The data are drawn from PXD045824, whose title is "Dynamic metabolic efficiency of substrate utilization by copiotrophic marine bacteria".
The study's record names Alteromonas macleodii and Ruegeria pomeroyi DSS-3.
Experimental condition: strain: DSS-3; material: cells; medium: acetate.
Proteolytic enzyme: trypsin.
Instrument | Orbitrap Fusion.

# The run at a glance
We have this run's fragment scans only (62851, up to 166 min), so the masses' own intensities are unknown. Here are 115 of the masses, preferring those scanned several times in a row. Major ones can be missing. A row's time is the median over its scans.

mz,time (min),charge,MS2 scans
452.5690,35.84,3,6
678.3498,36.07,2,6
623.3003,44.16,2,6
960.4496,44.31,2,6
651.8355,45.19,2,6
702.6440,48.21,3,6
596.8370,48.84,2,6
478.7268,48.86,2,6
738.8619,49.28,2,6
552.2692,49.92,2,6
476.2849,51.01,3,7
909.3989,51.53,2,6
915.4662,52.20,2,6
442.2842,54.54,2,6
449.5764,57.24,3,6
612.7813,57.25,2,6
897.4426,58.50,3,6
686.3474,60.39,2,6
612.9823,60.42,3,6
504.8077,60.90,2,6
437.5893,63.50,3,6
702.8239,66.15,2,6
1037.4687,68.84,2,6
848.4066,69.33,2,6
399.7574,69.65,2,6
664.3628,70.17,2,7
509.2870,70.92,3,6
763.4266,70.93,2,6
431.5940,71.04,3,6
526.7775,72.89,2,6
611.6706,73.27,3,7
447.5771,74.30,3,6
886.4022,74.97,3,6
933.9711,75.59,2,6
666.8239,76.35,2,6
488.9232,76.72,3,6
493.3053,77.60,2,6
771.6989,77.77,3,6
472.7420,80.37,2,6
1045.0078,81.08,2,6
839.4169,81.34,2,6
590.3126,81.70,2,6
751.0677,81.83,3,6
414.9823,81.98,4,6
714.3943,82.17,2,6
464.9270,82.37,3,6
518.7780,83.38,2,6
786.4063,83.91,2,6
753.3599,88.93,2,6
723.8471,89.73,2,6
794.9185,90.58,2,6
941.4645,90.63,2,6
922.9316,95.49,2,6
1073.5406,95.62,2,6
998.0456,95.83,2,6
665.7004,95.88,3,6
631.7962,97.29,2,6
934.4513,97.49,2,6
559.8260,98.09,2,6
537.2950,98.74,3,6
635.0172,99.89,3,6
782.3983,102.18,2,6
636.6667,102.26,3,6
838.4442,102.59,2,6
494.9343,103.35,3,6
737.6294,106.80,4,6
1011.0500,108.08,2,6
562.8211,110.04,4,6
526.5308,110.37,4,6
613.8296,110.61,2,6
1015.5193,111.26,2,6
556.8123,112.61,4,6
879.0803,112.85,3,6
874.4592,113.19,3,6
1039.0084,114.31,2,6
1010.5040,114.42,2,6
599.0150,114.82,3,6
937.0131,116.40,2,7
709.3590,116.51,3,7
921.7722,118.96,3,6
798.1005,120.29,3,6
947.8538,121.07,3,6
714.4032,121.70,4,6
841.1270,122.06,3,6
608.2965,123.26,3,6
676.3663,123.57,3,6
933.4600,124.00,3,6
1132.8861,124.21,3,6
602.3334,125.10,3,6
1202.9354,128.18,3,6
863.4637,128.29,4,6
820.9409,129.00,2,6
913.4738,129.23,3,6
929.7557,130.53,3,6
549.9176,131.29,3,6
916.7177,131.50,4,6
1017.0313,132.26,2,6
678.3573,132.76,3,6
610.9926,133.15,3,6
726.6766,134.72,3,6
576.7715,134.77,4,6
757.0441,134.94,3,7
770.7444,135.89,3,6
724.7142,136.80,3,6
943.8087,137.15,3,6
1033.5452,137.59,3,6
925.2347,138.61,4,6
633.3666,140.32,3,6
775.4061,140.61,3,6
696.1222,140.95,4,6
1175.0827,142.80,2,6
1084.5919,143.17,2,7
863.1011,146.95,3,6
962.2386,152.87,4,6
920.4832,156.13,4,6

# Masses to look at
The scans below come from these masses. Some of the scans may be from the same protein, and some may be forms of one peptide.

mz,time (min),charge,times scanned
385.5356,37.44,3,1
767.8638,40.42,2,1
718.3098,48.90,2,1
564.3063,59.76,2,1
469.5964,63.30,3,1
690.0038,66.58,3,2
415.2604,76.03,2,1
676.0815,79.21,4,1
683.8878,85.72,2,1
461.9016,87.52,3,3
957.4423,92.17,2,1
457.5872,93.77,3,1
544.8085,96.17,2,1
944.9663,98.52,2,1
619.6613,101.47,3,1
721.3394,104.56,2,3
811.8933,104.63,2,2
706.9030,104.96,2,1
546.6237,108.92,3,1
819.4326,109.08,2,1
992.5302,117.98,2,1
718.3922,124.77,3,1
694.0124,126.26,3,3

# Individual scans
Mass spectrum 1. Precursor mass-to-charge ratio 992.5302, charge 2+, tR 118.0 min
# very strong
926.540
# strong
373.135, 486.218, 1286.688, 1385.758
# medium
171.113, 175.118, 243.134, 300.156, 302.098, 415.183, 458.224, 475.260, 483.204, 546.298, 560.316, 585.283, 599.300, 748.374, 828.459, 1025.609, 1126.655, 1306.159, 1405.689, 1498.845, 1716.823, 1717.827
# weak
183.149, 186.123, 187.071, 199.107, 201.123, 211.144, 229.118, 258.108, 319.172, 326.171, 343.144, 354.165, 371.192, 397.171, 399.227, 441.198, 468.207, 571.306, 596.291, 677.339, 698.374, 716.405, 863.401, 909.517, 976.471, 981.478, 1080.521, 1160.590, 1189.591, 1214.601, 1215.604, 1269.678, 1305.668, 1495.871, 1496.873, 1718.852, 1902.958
Putative peptide: IDADAIVC(cam)TVPLGVLQSGR, 99%
Explained peaks: 175.118 y1, 319.172 y3, 560.316 y5, 716.405 y7, 926.540 y9, 1025.609 y10, 1126.655 y11, 1286.688 y12, 1385.758 y13, 1498.845 y14, 229.118 b2, 300.156 b3, 415.183 b4, 486.218 b5, 599.300 b6, 698.374 b7, 909.517 y9-NH3, 397.171 b4-H2O, 468.207 b5-H2O, 201.123 a2, 458.224 a5, 571.306 a6, 171.113 internal LG, 183.149 internal PL-CO, 187.071 internal DA, 211.144 internal PL, 258.108 internal ADA, 302.098 internal DAD, 371.192 internal ADAI, 373.135 internal DADA, 399.227 internal DAIV

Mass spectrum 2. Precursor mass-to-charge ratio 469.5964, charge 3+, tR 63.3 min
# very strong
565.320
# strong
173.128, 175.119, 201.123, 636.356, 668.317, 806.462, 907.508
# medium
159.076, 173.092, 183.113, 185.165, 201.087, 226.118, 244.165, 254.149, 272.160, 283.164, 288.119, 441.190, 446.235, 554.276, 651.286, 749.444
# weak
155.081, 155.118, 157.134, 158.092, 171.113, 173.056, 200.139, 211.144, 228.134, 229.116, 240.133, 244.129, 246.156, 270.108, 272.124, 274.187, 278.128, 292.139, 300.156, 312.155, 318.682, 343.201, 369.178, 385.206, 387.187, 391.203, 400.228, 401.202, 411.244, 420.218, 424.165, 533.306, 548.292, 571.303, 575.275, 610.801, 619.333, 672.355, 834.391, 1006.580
Putative peptide: LSAEVTGIAPGHVR, 99%
Explained peaks: 175.119 y1, 274.187 y2, 411.244 y3, 565.320 y5, 283.164 y5++, 636.356 y6, 318.682 y6++, 749.444 y7, 806.462 y8, 907.508 y9, 1006.580 y10, 201.123 b2, 272.160 b3, 401.202 b4, 158.092 y1-NH3, 548.292 y5-NH3, 619.333 y6-NH3, 183.113 b2-H2O, 254.149 b3-H2O, 173.128 a2, 244.165 a3, 155.081 internal PG, 159.076 internal SA, 171.113 internal GI, 173.092 internal AE-CO, 201.087 internal AE, 226.118 internal APG, 229.116 internal EV, 270.108 internal SAE-H2O, 288.119 internal SAE, 292.139 internal PGH, 300.156 internal AEV, 387.187 internal SAEV

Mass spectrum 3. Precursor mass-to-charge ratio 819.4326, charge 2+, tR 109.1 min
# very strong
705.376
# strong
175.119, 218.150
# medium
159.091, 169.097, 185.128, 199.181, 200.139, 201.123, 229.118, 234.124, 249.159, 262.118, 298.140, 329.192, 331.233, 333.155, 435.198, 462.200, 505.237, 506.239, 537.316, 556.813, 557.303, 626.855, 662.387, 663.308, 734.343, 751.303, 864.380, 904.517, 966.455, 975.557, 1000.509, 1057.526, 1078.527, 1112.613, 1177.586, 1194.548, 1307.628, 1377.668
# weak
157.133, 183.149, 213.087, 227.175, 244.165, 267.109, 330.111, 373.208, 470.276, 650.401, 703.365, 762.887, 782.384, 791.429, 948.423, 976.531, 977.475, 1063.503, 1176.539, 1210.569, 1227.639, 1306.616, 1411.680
Putative peptide: IDPAEHAIESMLIAK, 99%
Explained peaks: 218.150 y2, 331.233 y3, 662.387 y6, 791.429 y7, 904.517 y8, 975.557 y9, 1112.613 y10, 556.813 y10++, 705.376 y13++, 762.887 y14++, 229.118 b2, 663.308 b6, 734.343 b7, 1063.503 b10, 1194.548 b11, 1307.628 b12, 200.139 y2-H2O, 1176.539 b11-H2O, 201.123 a2, 298.140 internal PAE, 435.198 internal PAEH, 506.239 internal PAEHA

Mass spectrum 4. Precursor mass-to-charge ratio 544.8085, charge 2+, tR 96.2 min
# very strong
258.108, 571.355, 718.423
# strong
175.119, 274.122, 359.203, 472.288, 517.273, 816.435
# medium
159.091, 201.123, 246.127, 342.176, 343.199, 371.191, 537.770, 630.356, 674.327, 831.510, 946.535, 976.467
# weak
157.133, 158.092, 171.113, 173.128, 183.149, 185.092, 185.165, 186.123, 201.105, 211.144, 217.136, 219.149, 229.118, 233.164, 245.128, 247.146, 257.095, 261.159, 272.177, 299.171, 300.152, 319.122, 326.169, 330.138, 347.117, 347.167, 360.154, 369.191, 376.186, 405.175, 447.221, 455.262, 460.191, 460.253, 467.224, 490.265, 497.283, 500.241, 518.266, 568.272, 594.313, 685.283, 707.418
Putative peptide: AADLFVLPSR, 99%
Explained peaks: 175.119 y1, 359.203 y3, 472.288 y4, 571.355 y5, 718.423 y6, 831.510 y7, 946.535 y8, 258.108 b3, 371.191 b4, 158.092 y1-NH3, 342.176 y3-NH3, 455.262 y4-NH3, 343.199 a4, 183.149 internal LP-CO, 185.092 internal PS, 201.123 internal DL-CO, 211.144 internal LP, 219.149 internal FV-CO, 229.118 internal DL, 233.164 internal LF-CO, 247.146 internal FV, 261.159 internal LF, 300.152 internal ADL, 376.186 internal DLF, 447.221 internal ADLF

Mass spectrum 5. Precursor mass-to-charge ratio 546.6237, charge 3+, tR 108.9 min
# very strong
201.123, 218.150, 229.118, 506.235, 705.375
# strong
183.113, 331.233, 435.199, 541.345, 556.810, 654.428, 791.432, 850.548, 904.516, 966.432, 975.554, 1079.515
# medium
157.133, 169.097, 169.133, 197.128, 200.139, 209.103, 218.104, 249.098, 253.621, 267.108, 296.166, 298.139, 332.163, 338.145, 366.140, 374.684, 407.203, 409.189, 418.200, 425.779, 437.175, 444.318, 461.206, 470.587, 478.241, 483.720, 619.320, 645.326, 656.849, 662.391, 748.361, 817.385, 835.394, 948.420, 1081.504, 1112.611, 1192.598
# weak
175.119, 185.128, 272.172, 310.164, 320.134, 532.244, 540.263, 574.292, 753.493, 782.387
Same neutral mass as scan 3, in a different charge state and at about the same time. Shared peaks include that scan's y3, y6, y7, y8, y9, y10, y10++ and y13++.
Putative peptide: IDPAEHAIESMLIAK, 99%
Explained peaks: 218.150 y2, 331.233 y3, 444.318 y4, 662.391 y6, 791.432 y7, 904.516 y8, 975.554 y9, 1112.611 y10, 556.810 y10++, 656.849 y12++, 705.375 y13++, 470.587 y13+++, 229.118 b2, 200.139 y2-H2O, 201.123 a2, 298.139 internal PAE, 320.134 internal AEH-H2O, 332.163 internal SML, 338.145 internal AEH, 435.199 internal PAEH, 461.206 internal IESM, 506.235 internal PAEHA, 619.320 internal PAEHAI
Another precursor seems to contribute: AGLPVLGVLPR (2+), giving 175.119 y1, 272.172 y2, 541.345 y5, 654.428 y6, 753.493 y7, 850.548 y8

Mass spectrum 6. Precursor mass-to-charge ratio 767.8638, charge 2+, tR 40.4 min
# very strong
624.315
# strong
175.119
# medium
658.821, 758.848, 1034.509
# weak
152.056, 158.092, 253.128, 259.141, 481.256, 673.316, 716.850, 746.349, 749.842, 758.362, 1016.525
Putative peptide: TAKHGEFDKWC(cam)R, 60% / another sequence or form, 40%
Explained peaks: 175.119 y1, 624.315 b6, 158.092 y1-NH3, 746.349 y5-H2O, 673.316 y10-NH3++, 758.848 parent-H2O++

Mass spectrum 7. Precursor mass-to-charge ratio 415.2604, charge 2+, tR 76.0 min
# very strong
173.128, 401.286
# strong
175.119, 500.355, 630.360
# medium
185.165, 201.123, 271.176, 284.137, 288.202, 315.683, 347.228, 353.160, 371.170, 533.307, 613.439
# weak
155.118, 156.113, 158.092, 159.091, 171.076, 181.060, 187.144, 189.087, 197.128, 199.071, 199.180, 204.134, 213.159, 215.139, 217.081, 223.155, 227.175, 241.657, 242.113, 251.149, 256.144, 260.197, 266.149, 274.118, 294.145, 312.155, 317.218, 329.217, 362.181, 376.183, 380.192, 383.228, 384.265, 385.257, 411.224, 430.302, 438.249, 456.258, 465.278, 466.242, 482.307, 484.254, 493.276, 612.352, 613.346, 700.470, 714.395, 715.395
Putative peptide: ESLVILR, 99%
Explained peaks: 175.119 y1, 288.202 y2, 401.286 y3, 500.355 y4, 613.439 y5, 700.470 y6, 217.081 b2, 158.092 y1-NH3, 271.176 y2-NH3, 199.071 b2-H2O, 312.155 b3-H2O, 411.224 b4-H2O, 189.087 a2
Another precursor seems to contribute: TVPWSIK (2+), giving 201.123 b2, 260.197 y2, 347.228 y3, 484.254 b4, 533.307 y4, 630.360 y5

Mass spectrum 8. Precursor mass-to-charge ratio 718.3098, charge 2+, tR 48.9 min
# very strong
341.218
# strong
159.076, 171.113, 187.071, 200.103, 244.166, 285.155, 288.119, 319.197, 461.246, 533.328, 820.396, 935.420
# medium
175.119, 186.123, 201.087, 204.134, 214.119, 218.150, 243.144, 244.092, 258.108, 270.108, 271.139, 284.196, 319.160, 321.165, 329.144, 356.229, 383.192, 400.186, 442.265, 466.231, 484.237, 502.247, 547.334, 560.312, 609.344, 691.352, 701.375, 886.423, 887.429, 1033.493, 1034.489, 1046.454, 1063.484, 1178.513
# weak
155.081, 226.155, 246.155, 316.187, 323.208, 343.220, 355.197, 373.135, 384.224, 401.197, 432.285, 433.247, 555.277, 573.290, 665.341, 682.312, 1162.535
Putative peptide: DAADQDEMVSQAR, 99%
Explained peaks: 175.119 y1, 246.155 y2, 461.246 y4, 560.312 y5, 691.352 y6, 820.396 y7, 935.420 y8, 1063.484 y9, 1178.513 y10, 187.071 b2, 258.108 b3, 373.135 b4, 1046.454 y9-NH3, 159.076 a2
Another precursor seems to contribute: AAGAEFSQNDTPPK (2+), giving 200.103 b3, 244.166 y2, 271.139 b4, 341.218 y3, 442.265 y4, 886.423 y8, 1033.493 y9, 1162.535 y10

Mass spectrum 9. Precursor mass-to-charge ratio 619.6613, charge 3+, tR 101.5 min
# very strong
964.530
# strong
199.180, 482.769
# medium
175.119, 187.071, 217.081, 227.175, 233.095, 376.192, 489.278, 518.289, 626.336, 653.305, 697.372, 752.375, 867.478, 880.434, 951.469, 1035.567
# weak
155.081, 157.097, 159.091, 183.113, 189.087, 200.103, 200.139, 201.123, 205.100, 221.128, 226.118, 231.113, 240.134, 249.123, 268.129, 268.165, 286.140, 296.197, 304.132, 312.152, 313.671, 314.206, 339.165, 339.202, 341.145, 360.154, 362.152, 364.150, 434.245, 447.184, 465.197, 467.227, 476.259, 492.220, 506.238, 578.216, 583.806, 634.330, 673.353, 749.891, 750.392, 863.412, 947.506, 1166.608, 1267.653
Putative peptide: LLSEFTMAPGIAHLSNR, 99%
Explained peaks: 175.119 y1, 376.192 y3, 489.278 y4, 626.336 y5, 313.671 y5++, 697.372 y6, 867.478 y8, 434.245 y8++, 964.530 y9, 482.769 y9++, 1035.567 y10, 518.289 y10++, 1166.608 y11, 583.806 y11++, 1267.653 y12, 634.330 y12++, 227.175 b2, 314.206 b3, 947.506 y9-NH3, 296.197 b3-H2O, 673.353 b6-H2O, 199.180 a2, 155.081 internal PG, 183.113 internal LS-H2O, 189.087 internal SE-CO, 201.123 internal LS, 205.100 internal TM-CO, 217.081 internal SE, 221.128 internal FT-CO, 226.118 internal APG, 231.113 internal FT-H2O, 233.095 internal TM, 249.123 internal FT, 268.165 internal PGI, 304.132 internal TMA, 339.202 internal APGI, 364.150 internal SEF, 465.197 internal SEFT, 476.259 internal PGIAH
Another precursor seems to contribute: EGVAQVFEAMR (2+), giving 187.071 b2, 286.140 b3, 506.238 y4, 653.305 y5, 752.375 y6, 880.434 y7, 951.469 y8

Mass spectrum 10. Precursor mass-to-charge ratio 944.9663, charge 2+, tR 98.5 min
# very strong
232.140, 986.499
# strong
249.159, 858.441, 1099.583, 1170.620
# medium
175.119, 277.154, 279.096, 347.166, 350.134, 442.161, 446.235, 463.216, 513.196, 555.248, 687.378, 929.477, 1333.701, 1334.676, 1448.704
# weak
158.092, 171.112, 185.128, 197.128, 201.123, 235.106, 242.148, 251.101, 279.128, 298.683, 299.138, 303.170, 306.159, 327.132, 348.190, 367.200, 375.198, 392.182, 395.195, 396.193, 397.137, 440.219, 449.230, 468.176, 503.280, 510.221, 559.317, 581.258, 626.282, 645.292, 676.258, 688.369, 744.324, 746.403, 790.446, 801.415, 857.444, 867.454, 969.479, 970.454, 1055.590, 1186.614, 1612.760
Putative peptide: LYYDYALGAGNGALVDGR selected as M+1, 99%
Explained peaks: 175.119 y1, 232.140 y2, 347.166 y3, 446.235 y4, 559.317 y5, 687.378 y7, 801.415 y8, 858.441 y9, 929.477 y10, 986.499 y11, 1099.583 y12, 1170.620 y13, 1448.704 y15, 277.154 b2, 440.219 b3, 555.248 b4, 158.092 y1-NH3, 969.479 y11-NH3, 249.159 a2, 171.112 internal LG, 185.128 internal AL, 235.106 internal YA, 242.148 internal ALG, 251.101 internal YD-CO, 279.096 internal YD, 299.138 internal YY-CO, 327.132 internal YY, 348.190 internal YAL, 350.134 internal DYA, 442.161 internal YYD, 463.216 internal DYAL, 513.196 internal YDYA

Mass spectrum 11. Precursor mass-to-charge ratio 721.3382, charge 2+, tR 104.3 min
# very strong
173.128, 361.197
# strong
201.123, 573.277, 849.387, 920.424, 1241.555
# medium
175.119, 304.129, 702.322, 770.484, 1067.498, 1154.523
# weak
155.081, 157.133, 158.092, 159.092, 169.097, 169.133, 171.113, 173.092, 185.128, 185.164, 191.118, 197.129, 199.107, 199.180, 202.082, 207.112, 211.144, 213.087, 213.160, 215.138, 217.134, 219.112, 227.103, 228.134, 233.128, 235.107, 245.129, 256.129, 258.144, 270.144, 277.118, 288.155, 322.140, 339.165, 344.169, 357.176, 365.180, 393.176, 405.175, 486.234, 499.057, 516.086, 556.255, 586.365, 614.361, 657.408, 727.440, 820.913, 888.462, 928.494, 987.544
Putative peptide: TVSSFAFEPDWR, 99%
Explained peaks: 175.119 y1, 361.197 y2, 573.277 y4, 702.322 y5, 849.387 y6, 920.424 y7, 1067.498 y8, 1154.523 y9, 1241.555 y10, 201.123 b2, 288.155 b3, 158.092 y1-NH3, 344.169 y2-NH3, 556.255 y4-NH3, 270.144 b3-H2O, 357.176 b4-H2O, 173.128 a2, 191.118 internal FA-CO, 199.107 internal EP-CO, 207.112 internal SF-CO, 213.087 internal PD, 219.112 internal FA, 227.103 internal EP, 235.107 internal SF, 277.118 internal FE, 304.129 internal SSF-H2O, 322.140 internal SSF, 393.176 internal SSFA, 159.092 imm. W

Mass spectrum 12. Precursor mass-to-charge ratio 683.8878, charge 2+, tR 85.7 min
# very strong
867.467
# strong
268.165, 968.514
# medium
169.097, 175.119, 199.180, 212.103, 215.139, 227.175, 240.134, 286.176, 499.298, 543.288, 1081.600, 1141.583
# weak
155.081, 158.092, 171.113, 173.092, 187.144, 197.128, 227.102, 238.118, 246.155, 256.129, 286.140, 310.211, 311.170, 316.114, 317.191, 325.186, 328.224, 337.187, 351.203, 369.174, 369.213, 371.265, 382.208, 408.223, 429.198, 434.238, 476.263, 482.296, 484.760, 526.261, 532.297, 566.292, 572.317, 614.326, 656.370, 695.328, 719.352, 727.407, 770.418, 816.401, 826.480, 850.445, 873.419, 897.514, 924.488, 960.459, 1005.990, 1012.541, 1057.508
Putative peptide: ATLLTPNLPEAAR, 99%
Explained peaks: 175.119 y1, 246.155 y2, 317.191 y3, 543.288 y5, 656.370 y6, 770.418 y7, 867.467 y8, 434.238 y8++, 968.514 y9, 484.760 y9++, 1081.600 y10, 173.092 b2, 286.176 b3, 158.092 y1-NH3, 526.261 y5-NH3, 850.445 y8-NH3, 532.297 y10-H2O++, 155.081 b2-H2O, 268.165 b3-H2O, 482.296 b5-H2O, 187.144 internal TL-CO, 197.128 internal TL-H2O, 199.180 internal LL-CO, 212.103 internal PN, 215.139 internal TL, 227.102 internal PE, 227.175 internal LL, 310.211 internal TLL-H2O, 325.186 internal PNL, 328.224 internal TLL, 369.174 internal PEAA

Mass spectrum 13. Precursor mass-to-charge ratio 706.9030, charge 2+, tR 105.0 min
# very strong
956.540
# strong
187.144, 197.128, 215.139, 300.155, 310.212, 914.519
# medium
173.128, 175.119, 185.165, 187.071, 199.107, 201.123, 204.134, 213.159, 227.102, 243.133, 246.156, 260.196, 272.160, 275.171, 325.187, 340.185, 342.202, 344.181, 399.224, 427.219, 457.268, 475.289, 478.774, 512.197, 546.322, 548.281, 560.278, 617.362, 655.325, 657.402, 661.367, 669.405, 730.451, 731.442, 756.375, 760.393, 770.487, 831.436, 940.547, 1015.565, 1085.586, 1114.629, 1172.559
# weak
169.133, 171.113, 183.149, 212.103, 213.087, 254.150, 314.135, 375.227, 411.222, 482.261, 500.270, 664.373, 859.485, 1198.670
Putative peptide: LTLEPELAASLAGK, 99%
Explained peaks: 204.134 y2, 275.171 y3, 475.289 y5, 546.322 y6, 617.362 y7, 730.451 y8, 859.485 y9, 956.540 y10, 478.774 y10++, 1085.586 y11, 1198.670 y12, 215.139 b2, 457.268 b4, 197.128 b2-H2O, 310.212 b3-H2O, 187.144 a2, 254.150 internal ASL-H2O, 272.160 internal ASL, 340.185 internal LEP, 344.181 internal TLE, 411.222 internal PELA, 482.261 internal PELAA
Another precursor seems to contribute: ADIVTPDTLIDIK (2+), giving 187.071 b2, 260.196 y2, 300.155 b3, 375.227 y3, 399.224 b4, 500.270 b5, 914.519 y8, 1015.565 y9, 1114.629 y10

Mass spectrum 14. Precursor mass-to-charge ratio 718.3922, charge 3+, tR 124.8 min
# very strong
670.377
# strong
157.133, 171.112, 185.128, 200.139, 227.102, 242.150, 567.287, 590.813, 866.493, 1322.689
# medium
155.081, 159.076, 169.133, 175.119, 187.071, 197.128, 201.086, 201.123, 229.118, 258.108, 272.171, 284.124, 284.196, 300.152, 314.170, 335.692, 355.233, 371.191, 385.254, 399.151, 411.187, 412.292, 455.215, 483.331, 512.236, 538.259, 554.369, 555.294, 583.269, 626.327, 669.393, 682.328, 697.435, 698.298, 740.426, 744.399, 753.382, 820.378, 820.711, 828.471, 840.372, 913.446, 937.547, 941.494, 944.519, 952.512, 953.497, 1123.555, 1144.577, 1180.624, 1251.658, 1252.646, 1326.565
Putative peptide: AIATLAADPERAAGMAAAARVR, 90%
Explained peaks: 175.119 y1, 185.128 b2, 953.497 b10, 555.294 b11++, 1180.624 b12, 590.813 b12++, 1251.658 b13, 626.327 b13++, 157.133 a2
Another precursor seems to contribute: AVALQADLLDEGQMQALLPR (3+), giving 171.112 b2, 242.150 b3, 272.171 y2, 355.233 b4, 385.254 y3, 697.435 y6, 828.471 y7

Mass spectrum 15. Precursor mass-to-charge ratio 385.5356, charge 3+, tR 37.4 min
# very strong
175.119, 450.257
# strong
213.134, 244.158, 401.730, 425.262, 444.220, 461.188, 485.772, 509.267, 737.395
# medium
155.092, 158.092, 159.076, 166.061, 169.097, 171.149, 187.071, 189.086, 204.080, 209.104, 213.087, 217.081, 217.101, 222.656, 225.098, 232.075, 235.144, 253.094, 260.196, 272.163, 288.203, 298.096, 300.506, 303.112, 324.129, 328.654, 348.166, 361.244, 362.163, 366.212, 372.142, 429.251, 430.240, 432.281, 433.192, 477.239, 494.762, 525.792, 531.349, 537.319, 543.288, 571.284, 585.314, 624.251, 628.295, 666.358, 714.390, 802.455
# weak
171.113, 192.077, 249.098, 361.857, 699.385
Putative peptide: AHDHYVATLK, 90%
Explained peaks: 260.196 y2, 361.244 y3, 432.281 y4, 531.349 y5, 361.857 y9+++, 209.104 b2, 324.129 b3, 461.188 b4, 624.251 b5, 362.163 b6++, 433.192 a4

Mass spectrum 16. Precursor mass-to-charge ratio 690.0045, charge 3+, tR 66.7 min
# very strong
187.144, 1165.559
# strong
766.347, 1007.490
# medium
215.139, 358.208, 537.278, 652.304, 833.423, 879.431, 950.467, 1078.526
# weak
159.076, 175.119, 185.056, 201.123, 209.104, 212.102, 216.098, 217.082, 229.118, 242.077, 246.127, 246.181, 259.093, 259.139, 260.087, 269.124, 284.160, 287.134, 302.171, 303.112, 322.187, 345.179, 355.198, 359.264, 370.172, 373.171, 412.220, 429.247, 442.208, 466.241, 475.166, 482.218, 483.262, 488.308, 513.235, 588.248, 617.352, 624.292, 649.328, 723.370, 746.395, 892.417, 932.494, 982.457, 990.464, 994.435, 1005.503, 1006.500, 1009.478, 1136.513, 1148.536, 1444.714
Putative peptide: AAC(cam)IAHPATDQVSEEEIVK, 90%
Explained peaks: 246.181 y2, 359.264 y3, 488.308 y4, 617.352 y5, 746.395 y6, 833.423 y7, 932.494 y8, 1444.714 y13, 303.112 b3, 624.292 b6, 1136.513 b11
Another precursor seems to contribute: DSGILNEGYAPNK (2+), giving 260.087 b3, 358.208 y3, 373.171 b4, 429.247 y4, 649.328 y6, 892.417 y8, 1005.503 y9

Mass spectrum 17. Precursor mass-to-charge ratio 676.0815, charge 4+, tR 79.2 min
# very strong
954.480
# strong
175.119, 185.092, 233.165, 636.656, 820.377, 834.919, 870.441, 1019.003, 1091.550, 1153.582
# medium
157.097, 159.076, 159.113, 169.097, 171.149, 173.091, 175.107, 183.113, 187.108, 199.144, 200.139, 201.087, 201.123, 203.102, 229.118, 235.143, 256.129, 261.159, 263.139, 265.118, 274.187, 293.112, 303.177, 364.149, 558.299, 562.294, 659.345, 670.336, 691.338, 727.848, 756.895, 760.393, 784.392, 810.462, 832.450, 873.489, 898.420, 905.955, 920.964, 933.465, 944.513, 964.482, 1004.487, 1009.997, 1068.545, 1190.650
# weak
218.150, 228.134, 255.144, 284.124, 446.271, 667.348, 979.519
Putative peptide: TTAEYVEPAATLDEERDQHVASLR, 99%
Explained peaks: 175.119 y1, 446.271 y4, 228.134 y6+++, 810.462 y7, 670.336 y11++, 727.848 y12++, 784.392 y13++, 834.919 y14++, 870.441 y15++, 905.955 y16++, 954.480 y17++, 636.656 y17+++, 1019.003 y18++, 1068.545 y19++, 203.102 b2, 1009.997 y18-H2O++, 185.092 b2-H2O, 256.129 b3-H2O, 175.107 a2, 364.149 internal AEY
Another precursor seems to contribute: VSDGGVAGGHVFALTTGASAPR (3+), giving 187.108 b2, 558.299 y6, 659.345 y7, 760.393 y8, 944.513 y10, 1190.650 y12

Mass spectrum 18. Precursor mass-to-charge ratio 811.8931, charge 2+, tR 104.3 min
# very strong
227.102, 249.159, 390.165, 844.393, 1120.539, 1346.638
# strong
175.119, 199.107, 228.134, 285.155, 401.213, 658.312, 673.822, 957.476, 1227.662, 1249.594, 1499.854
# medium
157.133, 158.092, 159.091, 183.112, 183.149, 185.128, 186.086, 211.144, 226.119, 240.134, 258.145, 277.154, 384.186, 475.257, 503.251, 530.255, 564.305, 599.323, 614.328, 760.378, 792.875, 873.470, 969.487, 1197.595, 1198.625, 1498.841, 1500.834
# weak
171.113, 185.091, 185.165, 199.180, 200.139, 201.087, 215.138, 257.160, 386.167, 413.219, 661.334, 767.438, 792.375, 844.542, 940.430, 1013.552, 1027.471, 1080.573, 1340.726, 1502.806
Putative peptide: YLPEYLWQEPER, 99%
Explained peaks: 175.119 y1, 401.213 y3, 530.255 y4, 658.312 y5, 844.393 y6, 957.476 y7, 1120.539 y8, 1346.638 y10, 673.822 y10++, 277.154 b2, 503.251 b4, 158.092 y1-NH3, 384.186 y3-NH3, 249.159 a2, 475.257 a4, 183.149 internal LP-CO, 199.107 internal PE-CO, 211.144 internal LP, 227.102 internal PE, 390.165 internal PEY, 159.091 imm. W

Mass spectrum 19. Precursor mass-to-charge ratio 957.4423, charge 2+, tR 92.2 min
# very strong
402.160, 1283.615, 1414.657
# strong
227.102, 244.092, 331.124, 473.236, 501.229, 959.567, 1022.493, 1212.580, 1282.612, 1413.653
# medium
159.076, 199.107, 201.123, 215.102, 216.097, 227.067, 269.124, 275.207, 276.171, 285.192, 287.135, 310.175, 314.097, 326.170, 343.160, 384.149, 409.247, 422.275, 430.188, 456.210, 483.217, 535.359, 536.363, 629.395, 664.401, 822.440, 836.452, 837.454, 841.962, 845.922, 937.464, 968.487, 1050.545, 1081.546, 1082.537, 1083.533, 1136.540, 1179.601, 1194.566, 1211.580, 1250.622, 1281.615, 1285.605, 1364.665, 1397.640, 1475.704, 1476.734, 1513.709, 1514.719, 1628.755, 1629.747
Putative peptide: no peptide assigned
Part of the spectrum fits: ASQDVMAENMGDELFKK (2+), giving 159.076 b2, 275.207 y2, 287.135 b3, 402.160 b4, 422.275 y3, 501.229 b5, 535.359 y4, 664.401 y5, 836.452 y7, 1281.615 y11

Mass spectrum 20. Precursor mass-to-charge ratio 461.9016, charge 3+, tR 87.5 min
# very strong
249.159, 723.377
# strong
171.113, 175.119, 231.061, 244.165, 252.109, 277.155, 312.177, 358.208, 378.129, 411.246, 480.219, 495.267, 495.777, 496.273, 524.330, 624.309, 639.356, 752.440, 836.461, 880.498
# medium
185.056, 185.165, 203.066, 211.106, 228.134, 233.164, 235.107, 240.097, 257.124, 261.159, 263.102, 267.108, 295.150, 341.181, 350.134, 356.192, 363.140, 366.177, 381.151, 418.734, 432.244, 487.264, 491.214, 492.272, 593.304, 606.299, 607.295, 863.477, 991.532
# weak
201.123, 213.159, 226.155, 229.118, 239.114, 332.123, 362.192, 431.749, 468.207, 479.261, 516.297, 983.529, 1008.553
Putative peptide: GLDDFLVEHNPK, 99%
Explained peaks: 244.165 y2, 358.208 y3, 495.267 y4, 624.309 y5, 723.377 y6, 362.192 y6++, 836.461 y7, 418.734 y7++, 983.529 y8, 492.272 y8++, 607.295 y10++, 171.113 b2, 226.155 y2-H2O, 341.181 y3-NH3, 606.299 y5-H2O, 363.140 internal EHN-H2O, 366.177 internal VEH, 378.129 internal DDF, 381.151 internal EHN, 479.261 internal LVEH, 480.219 internal VEHN, 491.214 internal LDDF
Another precursor seems to contribute: YLVQQLDLVHR (3+), giving 175.119 y1, 277.155 b2, 312.177 y2, 411.246 y3, 524.330 y4, 639.356 y5, 752.440 y6, 880.498 y7, 1008.553 y8

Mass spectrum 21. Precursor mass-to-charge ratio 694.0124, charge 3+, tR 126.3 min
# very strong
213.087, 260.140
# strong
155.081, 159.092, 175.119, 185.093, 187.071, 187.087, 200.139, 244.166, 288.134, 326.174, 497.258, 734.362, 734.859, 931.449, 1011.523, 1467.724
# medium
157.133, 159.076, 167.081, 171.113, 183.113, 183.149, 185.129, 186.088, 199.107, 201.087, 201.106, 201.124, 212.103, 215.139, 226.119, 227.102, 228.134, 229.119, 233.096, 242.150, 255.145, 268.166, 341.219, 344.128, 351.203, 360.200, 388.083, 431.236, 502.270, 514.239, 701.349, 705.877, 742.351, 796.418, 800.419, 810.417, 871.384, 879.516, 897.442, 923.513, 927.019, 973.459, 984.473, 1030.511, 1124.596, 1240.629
Putative peptide: TWPDLPMDLGASWIHGQR, 90%
Explained peaks: 175.119 y1, 360.200 y3, 497.258 y4, 796.418 y6, 1124.596 y10, 1467.724 y13, 734.362 y13++, 288.134 b2, 260.140 a2, 242.150 internal LGA, 326.174 internal PDL, 344.128 internal PMD, 159.092 imm. W, 734.859 y13++ 13C

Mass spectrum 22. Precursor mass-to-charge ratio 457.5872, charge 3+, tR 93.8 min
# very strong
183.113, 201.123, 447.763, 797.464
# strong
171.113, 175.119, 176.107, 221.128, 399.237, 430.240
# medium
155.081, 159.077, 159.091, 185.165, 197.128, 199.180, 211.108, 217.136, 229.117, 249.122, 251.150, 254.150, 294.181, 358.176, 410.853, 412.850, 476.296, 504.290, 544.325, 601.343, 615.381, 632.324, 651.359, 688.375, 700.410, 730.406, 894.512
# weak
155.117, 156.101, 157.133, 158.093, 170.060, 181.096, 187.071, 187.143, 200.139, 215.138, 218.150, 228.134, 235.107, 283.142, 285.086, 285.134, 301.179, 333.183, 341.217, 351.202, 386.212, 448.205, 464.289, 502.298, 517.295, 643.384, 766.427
Putative peptide: EVFTPPGVLHFK, 99%
Explained peaks: 294.181 y2, 544.325 y4, 643.384 y5, 700.410 y6, 797.464 y7, 399.237 y7++, 894.512 y8, 447.763 y8++, 229.117 b2, 211.108 b2-H2O, 358.176 b3-H2O, 201.123 a2, 254.150 internal PGV, 351.202 internal PPGV, 464.289 internal PPGVL, 504.290 internal PGVLH, 601.343 internal PPGVLH, 651.359 internal PGVLHF

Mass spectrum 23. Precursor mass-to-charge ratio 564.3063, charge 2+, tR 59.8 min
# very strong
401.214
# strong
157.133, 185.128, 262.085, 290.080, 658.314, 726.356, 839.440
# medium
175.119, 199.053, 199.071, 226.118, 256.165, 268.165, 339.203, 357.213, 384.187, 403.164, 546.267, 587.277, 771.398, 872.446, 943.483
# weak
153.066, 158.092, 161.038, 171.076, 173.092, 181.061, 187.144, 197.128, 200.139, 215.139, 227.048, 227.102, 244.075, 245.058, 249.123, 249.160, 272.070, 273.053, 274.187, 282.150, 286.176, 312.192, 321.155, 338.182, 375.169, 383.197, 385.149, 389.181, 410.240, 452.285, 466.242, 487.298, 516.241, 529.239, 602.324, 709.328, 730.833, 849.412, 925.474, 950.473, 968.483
Putative peptide: AIATLAADPER, 99%
Explained peaks: 175.119 y1, 401.214 y3, 516.241 y4, 587.277 y5, 658.314 y6, 771.398 y7, 872.446 y8, 943.483 y9, 185.128 b2, 256.165 b3, 357.213 b4, 158.092 y1-NH3, 384.187 y3-NH3, 925.474 y9-H2O, 339.203 b4-H2O, 452.285 b5-H2O, 157.133 a2, 173.092 internal AT, 187.144 internal TL-CO, 197.128 internal TL-H2O, 215.139 internal TL, 227.102 internal PE, 268.165 internal IAT-H2O, 286.176 internal IAT
Another precursor seems to contribute: C(cam)EIYPQYR (2+), giving 290.080 b2, 338.182 y2, 403.164 b3, 466.242 y3, 726.356 y5, 839.440 y6, 968.483 y7

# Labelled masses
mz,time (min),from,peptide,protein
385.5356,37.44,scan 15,AHDHYVATLK,"NG,NG-dimethylarginine dimethylaminohydrolase, putative (Q5LLG3)"
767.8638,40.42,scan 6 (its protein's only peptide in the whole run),TAKHGEFDKWC(cam)R (uncertain),"cmoB, if the peptide is right (rests on one peptide)"
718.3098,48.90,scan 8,DAADQDEMVSQAR,thiD
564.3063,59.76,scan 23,AIATLAADPER,"Glycosyl transferase, group 1 family protein (Q5LVZ0)"
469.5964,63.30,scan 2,LSAEVTGIAPGHVR,Tryptophan 2-monooxygenase (Q5LMG6)
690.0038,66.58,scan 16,AAC(cam)IAHPATDQVSEEEIVK,Glutathione S-transferase family protein (Q5LRR6)
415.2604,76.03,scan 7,ESLVILR,Glutathione S-transferase family protein (Q5LRR6)
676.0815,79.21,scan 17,TTAEYVEPAATLDEERDQHVASLR,"Transcriptional regulator, GntR family (Q5LQE0)"
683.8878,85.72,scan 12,ATLLTPNLPEAAR,thiD
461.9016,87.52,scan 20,GLDDFLVEHNPK,Glutathione S-transferase family protein (Q5LRR6)
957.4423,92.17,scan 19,unknown,-
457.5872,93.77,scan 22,EVFTPPGVLHFK,"NG,NG-dimethylarginine dimethylaminohydrolase, putative (Q5LLG3)"
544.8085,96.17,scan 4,AADLFVLPSR,"Glycosyl transferase, group 1 family protein (Q5LVZ0)"
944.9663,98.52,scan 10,LYYDYALGAGNGALVDGR selected as M+1,Glutathione S-transferase family protein (Q5LRR6)
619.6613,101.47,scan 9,LLSEFTMAPGIAHLSNR,"Glycosyl transferase, group 1 family protein (Q5LVZ0)"
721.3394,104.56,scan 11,TVSSFAFEPDWR,Glutathione S-transferase family protein (Q5LRR6)
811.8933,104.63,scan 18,YLPEYLWQEPER,"Glycosyl transferase, group 1 family protein (Q5LVZ0)"
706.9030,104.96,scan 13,LTLEPELAASLAGK,"Transcriptional regulator, GntR family (Q5LQE0)"
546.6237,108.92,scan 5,IDPAEHAIESMLIAK,Glutathione S-transferase family protein (Q5LRR6)
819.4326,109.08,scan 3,IDPAEHAIESMLIAK,Glutathione S-transferase family protein (Q5LRR6)
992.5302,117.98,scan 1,IDADAIVC(cam)TVPLGVLQSGR,Tryptophan 2-monooxygenase (Q5LMG6)
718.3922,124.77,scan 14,AIATLAADPERAAGMAAAARVR,"Glycosyl transferase, group 1 family protein (Q5LVZ0)"
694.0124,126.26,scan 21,TWPDLPMDLGASWIHGQR,Tryptophan 2-monooxygenase (Q5LMG6)

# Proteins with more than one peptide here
- Scans 1, 2 and 21: 3 peptides of Tryptophan 2-monooxygenase (SPO3597, Q5LMG6). These scans cover residues 76-93, 230-243 and 250-268 of its 449 residues.
- Scans 3, 5, 7, 10, 11, 16 and 20: 6 peptides of Glutathione S-transferase family protein (SPO2059, Q5LRR6). These scans cover residues 83-89, 103-117, 150-161 and 208-256 of its 280 residues.
- Scans 4, 9, 14, 18 and 23: 5 peptides of Glycosyl transferase, group 1 family protein (SPO0554, Q5LVZ0). These scans cover residues 63-74, 304-313 and 368-406 of its 414 residues.
- Scans 8 and 12: 2 peptides of hydroxymethylpyrimidine kinase (thiD, Q5LWJ4). These scans cover residues 131-143 and 149-161 of its 267 residues.
- Scans 13 and 17: 2 peptides of Transcriptional regulator, GntR family (SPO2550, Q5LQE0). These scans cover residues 95-108 and 120-143 of its 237 residues.
- Scans 15 and 22: 2 peptides of NG,NG-dimethylarginine dimethylaminohydrolase, putative (SPOA0064, Q5LLG3). These scans cover residues 40-49 and 159-170 of its 260 residues.